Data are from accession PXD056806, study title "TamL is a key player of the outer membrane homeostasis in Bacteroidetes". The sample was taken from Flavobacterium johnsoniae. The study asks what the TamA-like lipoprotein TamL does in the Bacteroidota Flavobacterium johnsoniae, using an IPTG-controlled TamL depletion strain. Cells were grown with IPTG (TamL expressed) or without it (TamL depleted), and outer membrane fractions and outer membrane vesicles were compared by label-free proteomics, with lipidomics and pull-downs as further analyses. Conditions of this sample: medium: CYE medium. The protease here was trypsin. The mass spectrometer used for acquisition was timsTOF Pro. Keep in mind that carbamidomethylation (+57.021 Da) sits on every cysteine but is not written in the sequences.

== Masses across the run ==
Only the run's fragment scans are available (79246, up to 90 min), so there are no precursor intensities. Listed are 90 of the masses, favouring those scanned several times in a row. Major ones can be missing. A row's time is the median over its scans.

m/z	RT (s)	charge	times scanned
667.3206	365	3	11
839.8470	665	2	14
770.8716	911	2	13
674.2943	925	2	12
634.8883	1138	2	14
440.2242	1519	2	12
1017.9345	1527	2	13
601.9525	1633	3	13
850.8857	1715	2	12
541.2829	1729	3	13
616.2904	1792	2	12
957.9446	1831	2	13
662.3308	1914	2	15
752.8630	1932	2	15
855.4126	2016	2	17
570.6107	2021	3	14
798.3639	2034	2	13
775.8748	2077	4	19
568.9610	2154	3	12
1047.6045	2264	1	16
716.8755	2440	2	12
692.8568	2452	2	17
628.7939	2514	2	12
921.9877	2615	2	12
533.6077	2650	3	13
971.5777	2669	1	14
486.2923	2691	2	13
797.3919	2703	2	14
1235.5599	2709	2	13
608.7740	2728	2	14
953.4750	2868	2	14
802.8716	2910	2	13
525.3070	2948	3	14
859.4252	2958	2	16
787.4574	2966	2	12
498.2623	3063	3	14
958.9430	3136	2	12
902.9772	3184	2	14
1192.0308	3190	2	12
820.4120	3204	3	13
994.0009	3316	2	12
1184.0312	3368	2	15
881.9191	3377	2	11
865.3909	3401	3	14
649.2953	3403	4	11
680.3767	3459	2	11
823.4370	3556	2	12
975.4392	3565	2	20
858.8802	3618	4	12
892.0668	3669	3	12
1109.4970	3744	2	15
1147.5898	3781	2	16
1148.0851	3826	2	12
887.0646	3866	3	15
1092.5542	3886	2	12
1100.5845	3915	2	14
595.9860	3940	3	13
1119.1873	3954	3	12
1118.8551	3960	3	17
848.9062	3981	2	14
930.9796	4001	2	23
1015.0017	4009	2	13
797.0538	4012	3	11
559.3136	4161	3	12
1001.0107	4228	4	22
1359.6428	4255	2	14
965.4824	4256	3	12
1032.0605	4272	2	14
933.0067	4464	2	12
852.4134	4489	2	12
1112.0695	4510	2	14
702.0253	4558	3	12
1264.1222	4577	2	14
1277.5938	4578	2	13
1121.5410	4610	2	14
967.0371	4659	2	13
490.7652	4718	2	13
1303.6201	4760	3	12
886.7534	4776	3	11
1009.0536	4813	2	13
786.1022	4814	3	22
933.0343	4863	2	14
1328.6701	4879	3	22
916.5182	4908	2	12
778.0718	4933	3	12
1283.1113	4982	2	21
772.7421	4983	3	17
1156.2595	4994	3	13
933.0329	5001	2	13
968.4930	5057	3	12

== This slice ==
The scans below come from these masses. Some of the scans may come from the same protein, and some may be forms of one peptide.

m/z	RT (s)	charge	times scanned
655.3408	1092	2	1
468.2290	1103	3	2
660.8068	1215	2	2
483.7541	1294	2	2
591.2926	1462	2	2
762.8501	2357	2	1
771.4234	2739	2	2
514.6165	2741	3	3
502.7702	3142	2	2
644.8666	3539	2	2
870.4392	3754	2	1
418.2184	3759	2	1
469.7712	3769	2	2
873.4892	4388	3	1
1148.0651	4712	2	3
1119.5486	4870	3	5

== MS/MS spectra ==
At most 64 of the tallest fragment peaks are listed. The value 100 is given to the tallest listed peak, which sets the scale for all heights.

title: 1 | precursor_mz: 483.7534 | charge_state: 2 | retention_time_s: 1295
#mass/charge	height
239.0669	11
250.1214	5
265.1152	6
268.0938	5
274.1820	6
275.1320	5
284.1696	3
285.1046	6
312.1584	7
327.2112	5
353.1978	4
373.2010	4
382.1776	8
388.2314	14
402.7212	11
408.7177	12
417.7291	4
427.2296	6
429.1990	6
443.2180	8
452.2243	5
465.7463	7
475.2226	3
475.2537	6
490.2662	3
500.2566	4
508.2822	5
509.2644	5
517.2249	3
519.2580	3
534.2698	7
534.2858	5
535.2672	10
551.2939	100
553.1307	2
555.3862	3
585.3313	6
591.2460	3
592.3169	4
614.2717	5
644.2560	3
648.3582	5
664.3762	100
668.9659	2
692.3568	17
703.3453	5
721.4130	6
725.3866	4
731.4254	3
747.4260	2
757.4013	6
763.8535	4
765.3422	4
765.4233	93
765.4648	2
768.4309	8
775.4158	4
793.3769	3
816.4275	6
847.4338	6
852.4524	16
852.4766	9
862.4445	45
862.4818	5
Annotated peaks:
274.1820: y2+
275.1320: a3+
388.2314: y3+
417.7291: y7-H2O++
490.2662: LYNV internal
534.2698: y4-NH3+
551.2939: y4+
664.3762: y5+
747.4260: y6-H2O+
765.4233: y6+
852.4524: y7+
Top hit: NSTLYNVR
How sure: 99%
From: Aminopeptidase (Fjoh_4511, A5FBB6)

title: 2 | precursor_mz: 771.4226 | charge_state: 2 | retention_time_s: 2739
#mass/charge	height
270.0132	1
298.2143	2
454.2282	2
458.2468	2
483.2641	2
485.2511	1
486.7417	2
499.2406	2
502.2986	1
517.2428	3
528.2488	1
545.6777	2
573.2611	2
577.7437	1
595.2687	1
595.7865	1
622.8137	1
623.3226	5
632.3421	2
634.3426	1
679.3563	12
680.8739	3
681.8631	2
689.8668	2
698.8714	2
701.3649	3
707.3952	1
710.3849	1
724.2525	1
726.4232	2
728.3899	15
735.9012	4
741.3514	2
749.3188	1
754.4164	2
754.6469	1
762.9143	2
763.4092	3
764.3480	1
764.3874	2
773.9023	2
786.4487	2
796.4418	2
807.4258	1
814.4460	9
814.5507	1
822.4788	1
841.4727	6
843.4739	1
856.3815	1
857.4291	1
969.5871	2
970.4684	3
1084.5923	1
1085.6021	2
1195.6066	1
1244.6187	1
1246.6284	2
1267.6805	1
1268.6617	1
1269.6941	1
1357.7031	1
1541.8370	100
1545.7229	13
Annotated peaks:
298.2143: b3+
454.2282: LPEN internal
458.2468: b4+
502.2986: y4+
517.2428: ICDK internal
573.2611: b5+
622.8137: y10++
634.3426: b11++
679.3563: y11++
689.8668: b12-NH3++
701.3649: b6+
710.3849: y6-H2O+
728.3899: y6+
735.9012: y12++
762.9143: prec-NH3++
763.4092: prec-NH3++ isotope
786.4487: a7+
796.4418: b7-H2O+
814.4460: b7+
841.4727: y7+
969.5871: y8+
1084.5923: y9+
1085.6021: y9+ isotope
1244.6187: y10+
1267.6805: b11+
1357.7031: y11+
1541.8370: prec+
Top hit: AIICDKLPENIQK
How sure: 99%
From: UDP-N-acetylmuramoyl-L-alanyl-D-glutamate--2,6-diaminopimelate ligase (murE, A0A1M5FUH5)

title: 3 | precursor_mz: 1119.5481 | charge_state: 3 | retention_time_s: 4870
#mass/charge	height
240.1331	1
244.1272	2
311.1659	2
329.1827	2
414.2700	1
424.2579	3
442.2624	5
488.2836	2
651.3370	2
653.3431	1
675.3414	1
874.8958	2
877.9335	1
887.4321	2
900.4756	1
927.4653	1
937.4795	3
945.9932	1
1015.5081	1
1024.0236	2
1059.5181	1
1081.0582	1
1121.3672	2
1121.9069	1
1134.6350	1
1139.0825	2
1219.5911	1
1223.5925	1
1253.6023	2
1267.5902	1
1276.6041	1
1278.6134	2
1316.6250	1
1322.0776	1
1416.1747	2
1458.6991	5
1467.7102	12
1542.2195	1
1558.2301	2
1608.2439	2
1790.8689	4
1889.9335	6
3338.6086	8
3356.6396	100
Annotated peaks:
244.1272: y2-NH3+
311.1659: b4-H2O+
329.1827: b4+
414.2700: a5+
424.2579: b5-H2O+
442.2624: b5+
488.2836: y4+
651.3370: y5+
887.4321: b16-NH3++
927.4653: y7+
1223.5925: y10-H2O+
1267.5902: y21-H2O++
1276.6041: y21++
1467.7102: y12+
1558.2301: y26++
1790.8689: b16+
1889.9335: b17+
3356.6396: prec+
Top hit: AGLSLSYLDDYLNHN[Deamidated]IVPESVQEFYNLNK
How sure: 45%
Close rivals: AGLSLSYLDDYLN[Deamidated]HNIVPESVQEFYNLNK - 40%
The doubt is over which residue is modified.
From: Aminopeptidase (Fjoh_4511, A5FBB6)

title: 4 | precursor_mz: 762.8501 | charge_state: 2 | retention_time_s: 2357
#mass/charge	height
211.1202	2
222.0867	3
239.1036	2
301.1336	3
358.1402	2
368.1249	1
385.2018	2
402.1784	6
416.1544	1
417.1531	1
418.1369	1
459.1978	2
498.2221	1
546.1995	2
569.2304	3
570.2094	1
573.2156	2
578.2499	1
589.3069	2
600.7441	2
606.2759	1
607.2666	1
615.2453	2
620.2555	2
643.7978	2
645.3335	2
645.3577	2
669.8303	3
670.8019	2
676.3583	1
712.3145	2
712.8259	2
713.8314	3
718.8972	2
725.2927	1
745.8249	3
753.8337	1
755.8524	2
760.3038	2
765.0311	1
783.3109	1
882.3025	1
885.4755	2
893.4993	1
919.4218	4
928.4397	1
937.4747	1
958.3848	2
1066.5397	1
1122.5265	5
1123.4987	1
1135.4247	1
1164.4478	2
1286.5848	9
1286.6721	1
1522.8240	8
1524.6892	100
Annotated peaks:
211.1202: a2+
402.1784: b3+
459.1978: b4+
606.2759: b5+
643.7978: y11++
712.3145: y12++
753.8337: prec-H2O++
919.4218: y8+
1123.4987: y10+
1286.5848: y11+
1524.6892: prec+
Top hit: THYGFDQNGMNLK
How sure: 65%
From: Aminopeptidase (Fjoh_4511, A5FBB6), if the peptide is right

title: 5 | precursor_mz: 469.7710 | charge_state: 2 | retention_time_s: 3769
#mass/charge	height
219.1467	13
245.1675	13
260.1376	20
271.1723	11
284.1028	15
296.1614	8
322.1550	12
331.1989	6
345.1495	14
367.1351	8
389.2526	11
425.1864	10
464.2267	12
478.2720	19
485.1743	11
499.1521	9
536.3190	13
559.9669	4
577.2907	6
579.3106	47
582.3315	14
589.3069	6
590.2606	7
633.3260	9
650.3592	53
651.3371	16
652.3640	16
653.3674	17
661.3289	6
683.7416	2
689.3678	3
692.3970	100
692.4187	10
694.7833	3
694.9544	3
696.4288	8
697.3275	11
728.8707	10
Annotated peaks:
219.1467: a2+
331.1989: y3+
478.2720: y4+
579.3106: y5+
692.3970: y6+
Top hit: FVITFSPK
How sure: 99%
From: Aminopeptidase (Fjoh_4511, A5FBB6)

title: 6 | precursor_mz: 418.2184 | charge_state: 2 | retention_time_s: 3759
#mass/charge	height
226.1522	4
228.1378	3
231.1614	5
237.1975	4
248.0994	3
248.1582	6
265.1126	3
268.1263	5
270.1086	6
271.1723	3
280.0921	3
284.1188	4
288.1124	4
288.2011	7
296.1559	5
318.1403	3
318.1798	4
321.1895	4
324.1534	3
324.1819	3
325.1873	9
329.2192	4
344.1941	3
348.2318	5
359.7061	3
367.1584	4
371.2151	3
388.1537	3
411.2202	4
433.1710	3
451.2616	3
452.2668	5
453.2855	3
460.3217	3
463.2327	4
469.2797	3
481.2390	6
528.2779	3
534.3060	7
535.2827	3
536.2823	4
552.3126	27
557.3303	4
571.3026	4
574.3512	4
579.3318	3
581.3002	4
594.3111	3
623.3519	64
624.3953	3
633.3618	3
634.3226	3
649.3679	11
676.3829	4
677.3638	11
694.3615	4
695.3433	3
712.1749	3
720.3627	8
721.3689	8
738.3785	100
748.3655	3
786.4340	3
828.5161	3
Annotated peaks:
271.1723: y2-NH3+
284.1188: b3+
288.2011: y2+
367.1584: b4-H2O+
451.2616: y3+
534.3060: y4-H2O+
535.2827: y4-NH3+
552.3126: y4+
623.3519: y5+
720.3627: y6-H2O+
738.3785: y6+
Top hit: PDATYLR
How sure: 99%
From: Aminopeptidase (Fjoh_4511, A5FBB6)

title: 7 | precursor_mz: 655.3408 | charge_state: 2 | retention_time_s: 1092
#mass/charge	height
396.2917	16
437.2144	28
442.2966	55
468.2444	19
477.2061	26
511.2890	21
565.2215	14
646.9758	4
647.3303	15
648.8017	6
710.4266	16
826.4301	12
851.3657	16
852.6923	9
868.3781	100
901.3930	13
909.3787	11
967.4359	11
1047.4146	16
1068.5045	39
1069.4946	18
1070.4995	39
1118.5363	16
Annotated peaks:
442.2966: b4+
565.2215: y4-NH3+
710.4266: b7-H2O+
826.4301: b8-NH3+
851.3657: y7-NH3+
868.3781: y7+
967.4359: y8+
1068.5045: y9+
1118.5363: b10-NH3+
Top hit: KITVSQADYER
How sure: 90%
From: Aminopeptidase (Fjoh_4511, A5FBB6)

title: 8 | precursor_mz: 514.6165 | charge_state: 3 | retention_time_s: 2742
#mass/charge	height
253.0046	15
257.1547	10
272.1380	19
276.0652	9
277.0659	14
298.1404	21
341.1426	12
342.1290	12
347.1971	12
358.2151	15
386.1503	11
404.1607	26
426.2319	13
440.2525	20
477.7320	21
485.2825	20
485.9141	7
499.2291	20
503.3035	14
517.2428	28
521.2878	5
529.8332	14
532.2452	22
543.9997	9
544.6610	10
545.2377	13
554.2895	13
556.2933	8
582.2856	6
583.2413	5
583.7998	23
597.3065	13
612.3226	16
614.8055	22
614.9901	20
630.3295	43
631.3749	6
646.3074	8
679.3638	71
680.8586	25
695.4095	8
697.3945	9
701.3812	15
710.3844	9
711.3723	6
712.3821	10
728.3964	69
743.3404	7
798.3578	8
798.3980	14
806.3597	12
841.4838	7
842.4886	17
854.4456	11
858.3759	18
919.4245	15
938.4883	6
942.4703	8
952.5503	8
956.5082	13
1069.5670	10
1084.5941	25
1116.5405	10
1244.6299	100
Same neutral mass as scan 2, at another charge and at about the same time. Shared peaks include scan 2's y6+, y7+, y9+, y10+ and y11++.
Annotated peaks:
404.1607: CDK internal
485.2825: y8++
517.2428: ICDK internal
582.2856: PENIQ internal
679.3638: y11++
710.3844: y6-H2O+
711.3723: y6-NH3+
728.3964: y6+
841.4838: y7+
952.5503: y8-NH3+
1084.5941: y9+
1244.6299: y10+
Top hit: AIICDKLPENIQK
How sure: 99%
From: UDP-N-acetylmuramoyl-L-alanyl-D-glutamate--2,6-diaminopimelate ligase (murE, A0A1M5FUH5)

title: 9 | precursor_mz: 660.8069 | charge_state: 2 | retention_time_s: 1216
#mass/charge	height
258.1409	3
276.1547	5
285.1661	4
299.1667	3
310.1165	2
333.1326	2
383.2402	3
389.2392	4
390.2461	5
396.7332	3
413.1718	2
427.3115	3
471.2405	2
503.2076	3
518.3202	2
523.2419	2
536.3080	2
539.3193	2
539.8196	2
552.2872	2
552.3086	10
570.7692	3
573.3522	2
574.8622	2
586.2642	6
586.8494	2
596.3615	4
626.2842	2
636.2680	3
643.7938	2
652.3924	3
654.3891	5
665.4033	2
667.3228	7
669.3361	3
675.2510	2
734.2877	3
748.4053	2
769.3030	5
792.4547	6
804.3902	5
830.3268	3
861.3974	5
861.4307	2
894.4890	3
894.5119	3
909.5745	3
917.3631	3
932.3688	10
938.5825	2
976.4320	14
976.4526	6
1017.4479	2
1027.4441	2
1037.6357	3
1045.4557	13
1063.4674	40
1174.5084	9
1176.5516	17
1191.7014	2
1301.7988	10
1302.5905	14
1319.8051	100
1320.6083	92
Annotated peaks:
258.1409: b3+
276.1547: y2+
310.1165: DGH internal
389.2392: y3+
523.2419: b10++
552.3086: y4+
636.2680: b7-H2O+
667.3228: y5+
769.3030: b8+
804.3902: y6+
861.3974: y7+
932.3688: b9+
976.4320: y8+
1027.4441: b10-H2O+
1045.4557: b10+
1063.4674: y9+
1174.5084: b11+
1176.5516: y10+
1320.6083: prec+
Top hit: GSLSDGHDYIEK
How sure: 99%
From: UDP-N-acetylmuramoyl-L-alanyl-D-glutamate--2,6-diaminopimelate ligase (murE, A0A1M5FUH5)

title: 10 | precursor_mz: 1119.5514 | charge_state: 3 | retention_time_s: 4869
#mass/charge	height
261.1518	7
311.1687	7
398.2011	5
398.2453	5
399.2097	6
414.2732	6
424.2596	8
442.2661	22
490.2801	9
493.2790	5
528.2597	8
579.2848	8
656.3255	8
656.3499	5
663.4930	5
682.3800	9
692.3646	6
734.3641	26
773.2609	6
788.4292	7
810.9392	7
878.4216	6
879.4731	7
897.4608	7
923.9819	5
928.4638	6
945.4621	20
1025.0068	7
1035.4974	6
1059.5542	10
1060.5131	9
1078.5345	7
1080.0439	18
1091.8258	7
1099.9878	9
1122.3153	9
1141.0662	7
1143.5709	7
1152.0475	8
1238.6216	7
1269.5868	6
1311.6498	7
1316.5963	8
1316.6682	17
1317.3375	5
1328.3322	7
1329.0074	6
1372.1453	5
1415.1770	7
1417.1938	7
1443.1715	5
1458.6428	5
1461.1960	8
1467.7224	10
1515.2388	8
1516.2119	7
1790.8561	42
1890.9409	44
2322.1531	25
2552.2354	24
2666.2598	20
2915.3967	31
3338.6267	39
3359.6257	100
Annotated peaks:
261.1518: y2+
311.1687: b4-H2O+
414.2732: a5+
424.2596: b5-H2O+
442.2661: b5+
528.2597: y8++
692.3646: b7+
734.3641: y12++
897.4608: y15++
945.4621: b17++
1035.4974: b10+
1080.0439: y18++
1311.6498: b12+
1467.7224: y12+
1790.8561: b16+
2322.1531: y19+
2552.2354: y21+
2915.3967: y24+
Top hit: AGLSLSYLDDYLN[Deamidated]HNIVPESVQEFYNLNK
How sure: 45%
Close rivals: AGLSLSYLDDYLNHN[Deamidated]IVPESVQEFYNLNK - 40%
The doubt is over which residue is modified.
From: Aminopeptidase (Fjoh_4511, A5FBB6)

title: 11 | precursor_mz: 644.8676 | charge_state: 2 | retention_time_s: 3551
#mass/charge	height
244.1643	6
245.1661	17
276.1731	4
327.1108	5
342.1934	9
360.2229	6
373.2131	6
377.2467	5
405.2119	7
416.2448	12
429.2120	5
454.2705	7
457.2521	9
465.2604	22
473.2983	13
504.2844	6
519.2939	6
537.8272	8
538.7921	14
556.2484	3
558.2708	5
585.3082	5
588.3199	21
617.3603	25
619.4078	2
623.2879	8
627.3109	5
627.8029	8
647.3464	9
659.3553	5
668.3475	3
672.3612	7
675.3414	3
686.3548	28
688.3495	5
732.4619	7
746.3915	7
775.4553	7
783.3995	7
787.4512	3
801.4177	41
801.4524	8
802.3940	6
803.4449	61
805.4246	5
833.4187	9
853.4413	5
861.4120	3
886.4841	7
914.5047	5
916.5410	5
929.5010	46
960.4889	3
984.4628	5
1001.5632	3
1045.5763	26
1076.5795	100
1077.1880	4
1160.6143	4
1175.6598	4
Annotated peaks:
244.1643: y2+
276.1731: FK internal
360.2229: b3+
373.2131: y3+
405.2119: FKE internal
429.2120: EWI internal
465.2604: y7++
504.2844: VFKE internal
538.7921: y8++
588.3199: y9++
617.3603: b5+
672.3612: y5+
775.4553: a6+
783.3995: y6-H2O+
801.4177: y6+
803.4449: b6+
916.5410: b7+
929.5010: y7+
1045.5763: b8+
1076.5795: y8+
1175.6598: y9+
Top hit: IVFKEWIEPK
How sure: 99%
From: Aminopeptidase (Fjoh_4511, A5FBB6)

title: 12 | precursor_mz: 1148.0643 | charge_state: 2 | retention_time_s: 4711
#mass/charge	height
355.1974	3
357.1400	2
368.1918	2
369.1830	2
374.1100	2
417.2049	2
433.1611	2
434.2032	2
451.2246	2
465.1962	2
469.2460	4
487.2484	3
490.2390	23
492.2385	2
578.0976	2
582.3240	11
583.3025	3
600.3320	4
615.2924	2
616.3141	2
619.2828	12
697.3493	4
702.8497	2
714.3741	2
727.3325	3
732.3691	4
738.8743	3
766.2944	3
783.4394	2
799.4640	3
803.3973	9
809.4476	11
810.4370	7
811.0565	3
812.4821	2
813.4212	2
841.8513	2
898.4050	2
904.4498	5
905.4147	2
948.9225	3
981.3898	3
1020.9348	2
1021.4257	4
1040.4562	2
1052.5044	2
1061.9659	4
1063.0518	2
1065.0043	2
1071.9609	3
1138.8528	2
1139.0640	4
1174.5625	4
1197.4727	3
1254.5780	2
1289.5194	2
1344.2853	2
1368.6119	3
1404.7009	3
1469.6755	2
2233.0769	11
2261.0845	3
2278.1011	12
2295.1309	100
Annotated peaks:
357.1400: b4-NH3+
434.2032: NFTA internal
487.2484: b5+
490.2390: y3+
582.3240: b6-H2O+
583.3025: b6-NH3+
600.3320: b6+
619.2828: y4+
697.3493: b7-NH3+
714.3741: b7+
732.3691: y5+
803.3973: y6+
809.4476: b8-H2O+
810.4370: b8-NH3+
904.4498: y7+
1139.0640: prec-H2O++
Top hit: GNTTILNLTDSNFTALEWER
How sure: 90%
From: Aminopeptidase (Fjoh_4511, A5FBB6)

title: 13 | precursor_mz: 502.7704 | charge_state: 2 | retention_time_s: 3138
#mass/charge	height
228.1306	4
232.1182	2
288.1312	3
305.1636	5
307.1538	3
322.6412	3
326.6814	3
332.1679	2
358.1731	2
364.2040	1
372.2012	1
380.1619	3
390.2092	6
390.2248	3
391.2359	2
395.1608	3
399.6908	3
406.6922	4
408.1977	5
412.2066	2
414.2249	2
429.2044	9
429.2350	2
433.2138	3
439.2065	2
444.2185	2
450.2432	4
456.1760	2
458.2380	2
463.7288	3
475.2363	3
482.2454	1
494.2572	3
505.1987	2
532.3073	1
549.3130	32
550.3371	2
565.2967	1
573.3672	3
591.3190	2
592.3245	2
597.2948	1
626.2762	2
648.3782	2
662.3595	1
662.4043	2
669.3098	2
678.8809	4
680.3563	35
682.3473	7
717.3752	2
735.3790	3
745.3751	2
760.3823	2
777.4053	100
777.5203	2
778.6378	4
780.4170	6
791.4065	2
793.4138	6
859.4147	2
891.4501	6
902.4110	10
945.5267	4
Annotated peaks:
228.1306: b2+
305.1636: y2-NH3+
332.1679: y5-NH3++
433.2138: y3-NH3+
439.2065: b4-NH3+
450.2432: y3+
494.2572: prec-NH3++
549.3130: y4+
680.3563: y5+
760.3823: y6-NH3+
777.4053: y6+
891.4501: y7+
Top hit: LNPMVQFR
How sure: 99%
From: Aminopeptidase (Fjoh_4511, A5FBB6)

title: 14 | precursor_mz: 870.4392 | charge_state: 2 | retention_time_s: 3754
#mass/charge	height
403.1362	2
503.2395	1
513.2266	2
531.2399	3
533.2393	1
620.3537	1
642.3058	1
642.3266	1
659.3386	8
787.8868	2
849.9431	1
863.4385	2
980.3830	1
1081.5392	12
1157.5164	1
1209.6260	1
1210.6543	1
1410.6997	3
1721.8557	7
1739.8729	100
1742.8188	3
Annotated peaks:
513.2266: b5-H2O+
531.2399: b5+
620.3537: y5+
642.3058: b6-NH3+
659.3386: b6+
1081.5392: y9+
1209.6260: y10+
1410.6997: y12+
1739.8729: prec+
Top hit: ITDNSKPNYSIFNAR
How sure: 90%
From: Aminopeptidase (Fjoh_4511, A5FBB6)

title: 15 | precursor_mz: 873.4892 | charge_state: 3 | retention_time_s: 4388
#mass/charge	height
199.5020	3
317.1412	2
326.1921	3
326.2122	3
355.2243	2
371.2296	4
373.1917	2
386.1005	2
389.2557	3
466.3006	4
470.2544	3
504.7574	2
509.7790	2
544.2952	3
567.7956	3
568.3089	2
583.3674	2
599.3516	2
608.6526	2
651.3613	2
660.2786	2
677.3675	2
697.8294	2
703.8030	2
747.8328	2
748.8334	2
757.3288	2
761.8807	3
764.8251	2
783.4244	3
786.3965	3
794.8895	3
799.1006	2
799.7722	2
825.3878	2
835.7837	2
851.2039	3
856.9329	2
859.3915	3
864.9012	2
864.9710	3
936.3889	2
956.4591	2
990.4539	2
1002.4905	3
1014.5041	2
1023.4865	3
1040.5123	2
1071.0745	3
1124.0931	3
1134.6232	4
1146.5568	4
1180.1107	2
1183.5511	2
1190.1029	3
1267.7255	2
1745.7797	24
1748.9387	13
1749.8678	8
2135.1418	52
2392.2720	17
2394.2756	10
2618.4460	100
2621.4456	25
Annotated peaks:
371.2296: b4+
466.3006: b5-H2O+
568.3089: PDKNL internal
783.4244: b8+
1134.6232: y10+
2135.1418: y19+
2392.2720: y22+
2618.4460: prec+
Top hit: IIGSIPSDKEIIFAPDKNLGSYLK
How sure: 90%
From: Quinolinate synthase (nadA, A5FCK1)

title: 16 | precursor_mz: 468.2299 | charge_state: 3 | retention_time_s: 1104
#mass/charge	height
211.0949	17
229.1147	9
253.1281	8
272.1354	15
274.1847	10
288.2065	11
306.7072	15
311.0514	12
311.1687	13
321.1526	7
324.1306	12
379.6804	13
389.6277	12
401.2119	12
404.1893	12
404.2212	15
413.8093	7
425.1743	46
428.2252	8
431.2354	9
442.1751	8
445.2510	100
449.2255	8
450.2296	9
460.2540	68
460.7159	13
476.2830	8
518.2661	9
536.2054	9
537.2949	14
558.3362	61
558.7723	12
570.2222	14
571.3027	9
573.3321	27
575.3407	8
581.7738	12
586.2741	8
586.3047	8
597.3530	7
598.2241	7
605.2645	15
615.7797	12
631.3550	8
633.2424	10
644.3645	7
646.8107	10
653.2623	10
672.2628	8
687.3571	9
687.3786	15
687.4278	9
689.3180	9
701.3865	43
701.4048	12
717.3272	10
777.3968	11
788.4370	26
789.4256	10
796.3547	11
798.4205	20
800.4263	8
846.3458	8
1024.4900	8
Annotated peaks:
274.1847: y2+
324.1306: b3+
425.1743: b4+
428.2252: y4-NH3+
445.2510: y4+
558.3362: y5+
687.3786: y6+
Top hit: GHETYQEINGVR
How sure: 99%
From: UDP-N-acetylmuramoyl-L-alanyl-D-glutamate--2,6-diaminopimelate ligase (murE, A0A1M5FUH5)

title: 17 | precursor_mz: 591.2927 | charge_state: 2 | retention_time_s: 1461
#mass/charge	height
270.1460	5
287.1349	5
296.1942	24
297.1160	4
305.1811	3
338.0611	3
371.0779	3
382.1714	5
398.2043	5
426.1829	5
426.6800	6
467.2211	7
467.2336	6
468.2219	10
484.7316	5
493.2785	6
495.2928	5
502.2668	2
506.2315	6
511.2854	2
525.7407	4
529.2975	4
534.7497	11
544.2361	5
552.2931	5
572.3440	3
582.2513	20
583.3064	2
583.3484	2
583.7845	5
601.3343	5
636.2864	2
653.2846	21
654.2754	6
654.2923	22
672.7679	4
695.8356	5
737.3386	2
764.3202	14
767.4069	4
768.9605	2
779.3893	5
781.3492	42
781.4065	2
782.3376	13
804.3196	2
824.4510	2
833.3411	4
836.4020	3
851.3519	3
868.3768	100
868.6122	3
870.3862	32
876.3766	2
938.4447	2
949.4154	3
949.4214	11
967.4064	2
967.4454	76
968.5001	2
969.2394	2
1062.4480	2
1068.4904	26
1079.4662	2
Relative to scan 7, the neutral mass is about 128.10 Da lighter. Recurring here: that scan's y7+, y8+ and y9+.
Annotated peaks:
287.1349: y2-NH3+
296.1942: b3-H2O+
382.1714: y6-H2O++
426.1829: y7-NH3++
467.2211: y3+
511.2854: b5-H2O+
525.7407: y9-H2O++
529.2975: b5+
534.7497: y9++
582.2513: y4+
583.3064: b6-NH3+
653.2846: y5+
764.3202: y6-NH3+
781.3492: y6+
851.3519: y7-NH3+
868.3768: y7+
949.4214: y8-H2O+
967.4454: y8+
1068.4904: y9+
Top hit: ITVSQADYER
How sure: 99%
From: Aminopeptidase (Fjoh_4511, A5FBB6)

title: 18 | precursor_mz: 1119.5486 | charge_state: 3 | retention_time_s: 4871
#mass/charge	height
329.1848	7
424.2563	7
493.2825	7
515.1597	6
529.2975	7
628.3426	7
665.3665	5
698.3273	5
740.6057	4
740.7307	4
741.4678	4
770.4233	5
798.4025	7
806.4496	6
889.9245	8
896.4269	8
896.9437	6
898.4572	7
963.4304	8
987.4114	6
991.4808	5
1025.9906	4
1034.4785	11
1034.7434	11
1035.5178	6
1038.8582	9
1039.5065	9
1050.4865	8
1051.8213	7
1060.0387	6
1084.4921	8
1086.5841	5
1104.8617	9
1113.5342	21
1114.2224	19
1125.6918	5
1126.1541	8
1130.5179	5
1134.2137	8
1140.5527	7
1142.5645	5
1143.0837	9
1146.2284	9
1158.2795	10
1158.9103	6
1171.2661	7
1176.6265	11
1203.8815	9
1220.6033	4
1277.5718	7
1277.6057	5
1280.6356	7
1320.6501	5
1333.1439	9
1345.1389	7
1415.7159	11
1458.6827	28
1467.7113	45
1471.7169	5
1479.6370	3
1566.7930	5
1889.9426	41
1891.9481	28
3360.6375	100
Annotated peaks:
329.1848: b4+
424.2563: b5-H2O+
529.2975: b6+
798.4025: y6+
1035.5178: b10+
1113.5342: prec-H2O+++
1142.5645: b21-H2O++
1333.1439: y22++
1345.1389: b24-NH3++
1467.7113: y12+
1566.7930: y13+
1889.9426: b17+
Top hit: AGLSLSYLDDYLNHN[Deamidated]IVPESVQEFYNLNK
How sure: 40%
Close rivals: AGLSLSYLDDYLN[Deamidated]HNIVPESVQEFYNLNK - 30%
From: Aminopeptidase (Fjoh_4511, A5FBB6), if the peptide is right

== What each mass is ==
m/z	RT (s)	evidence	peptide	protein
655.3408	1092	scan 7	KITVSQADYER	Aminopeptidase (A5FBB6)
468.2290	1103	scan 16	GHETYQEINGVR	murE
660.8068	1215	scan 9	GSLSDGHDYIEK	murE
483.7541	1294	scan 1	NSTLYNVR	Aminopeptidase (A5FBB6)
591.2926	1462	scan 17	ITVSQADYER	Aminopeptidase (A5FBB6)
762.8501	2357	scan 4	THYGFDQNGMNLK (uncertain)	Aminopeptidase (A5FBB6), if the peptide is right
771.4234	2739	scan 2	AIICDKLPENIQK	murE
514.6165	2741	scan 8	AIICDKLPENIQK	murE
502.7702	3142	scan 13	LNPMVQFR	Aminopeptidase (A5FBB6)
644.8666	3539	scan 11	IVFKEWIEPK	Aminopeptidase (A5FBB6)
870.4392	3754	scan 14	ITDNSKPNYSIFNAR	Aminopeptidase (A5FBB6)
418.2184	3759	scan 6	PDATYLR	Aminopeptidase (A5FBB6)
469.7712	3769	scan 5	FVITFSPK	Aminopeptidase (A5FBB6)
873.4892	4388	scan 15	IIGSIPSDKEIIFAPDKNLGSYLK	nadA
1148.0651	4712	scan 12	GNTTILNLTDSNFTALEWER	Aminopeptidase (A5FBB6)
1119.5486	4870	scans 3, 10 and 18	AGLSLSYLDDYLN[Deamidated]HNIVPESVQEFYNLNK (site uncertain)	Aminopeptidase (A5FBB6)

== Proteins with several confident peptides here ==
- Scans 1, 3, 5, 6, 7, 10, 11, 12, 13, 14 and 17: 10 peptides of Aminopeptidase (Fjoh_4511, A5FBB6). These scans cover residues 68-87, 266-276, 407-435, 508-517, 638-645, 657-671, 700-714 and 897-904 of its 915 residues. Scans 4 and 18 may belong here too.
- Scans 2, 8, 9 and 16: 3 peptides of UDP-N-acetylmuramoyl-L-alanyl-D-glutamate--2,6-diaminopimelate ligase (murE, A0A1M5FUH5). These scans cover residues 45-56, 64-76 and 458-469 of its 487 residues.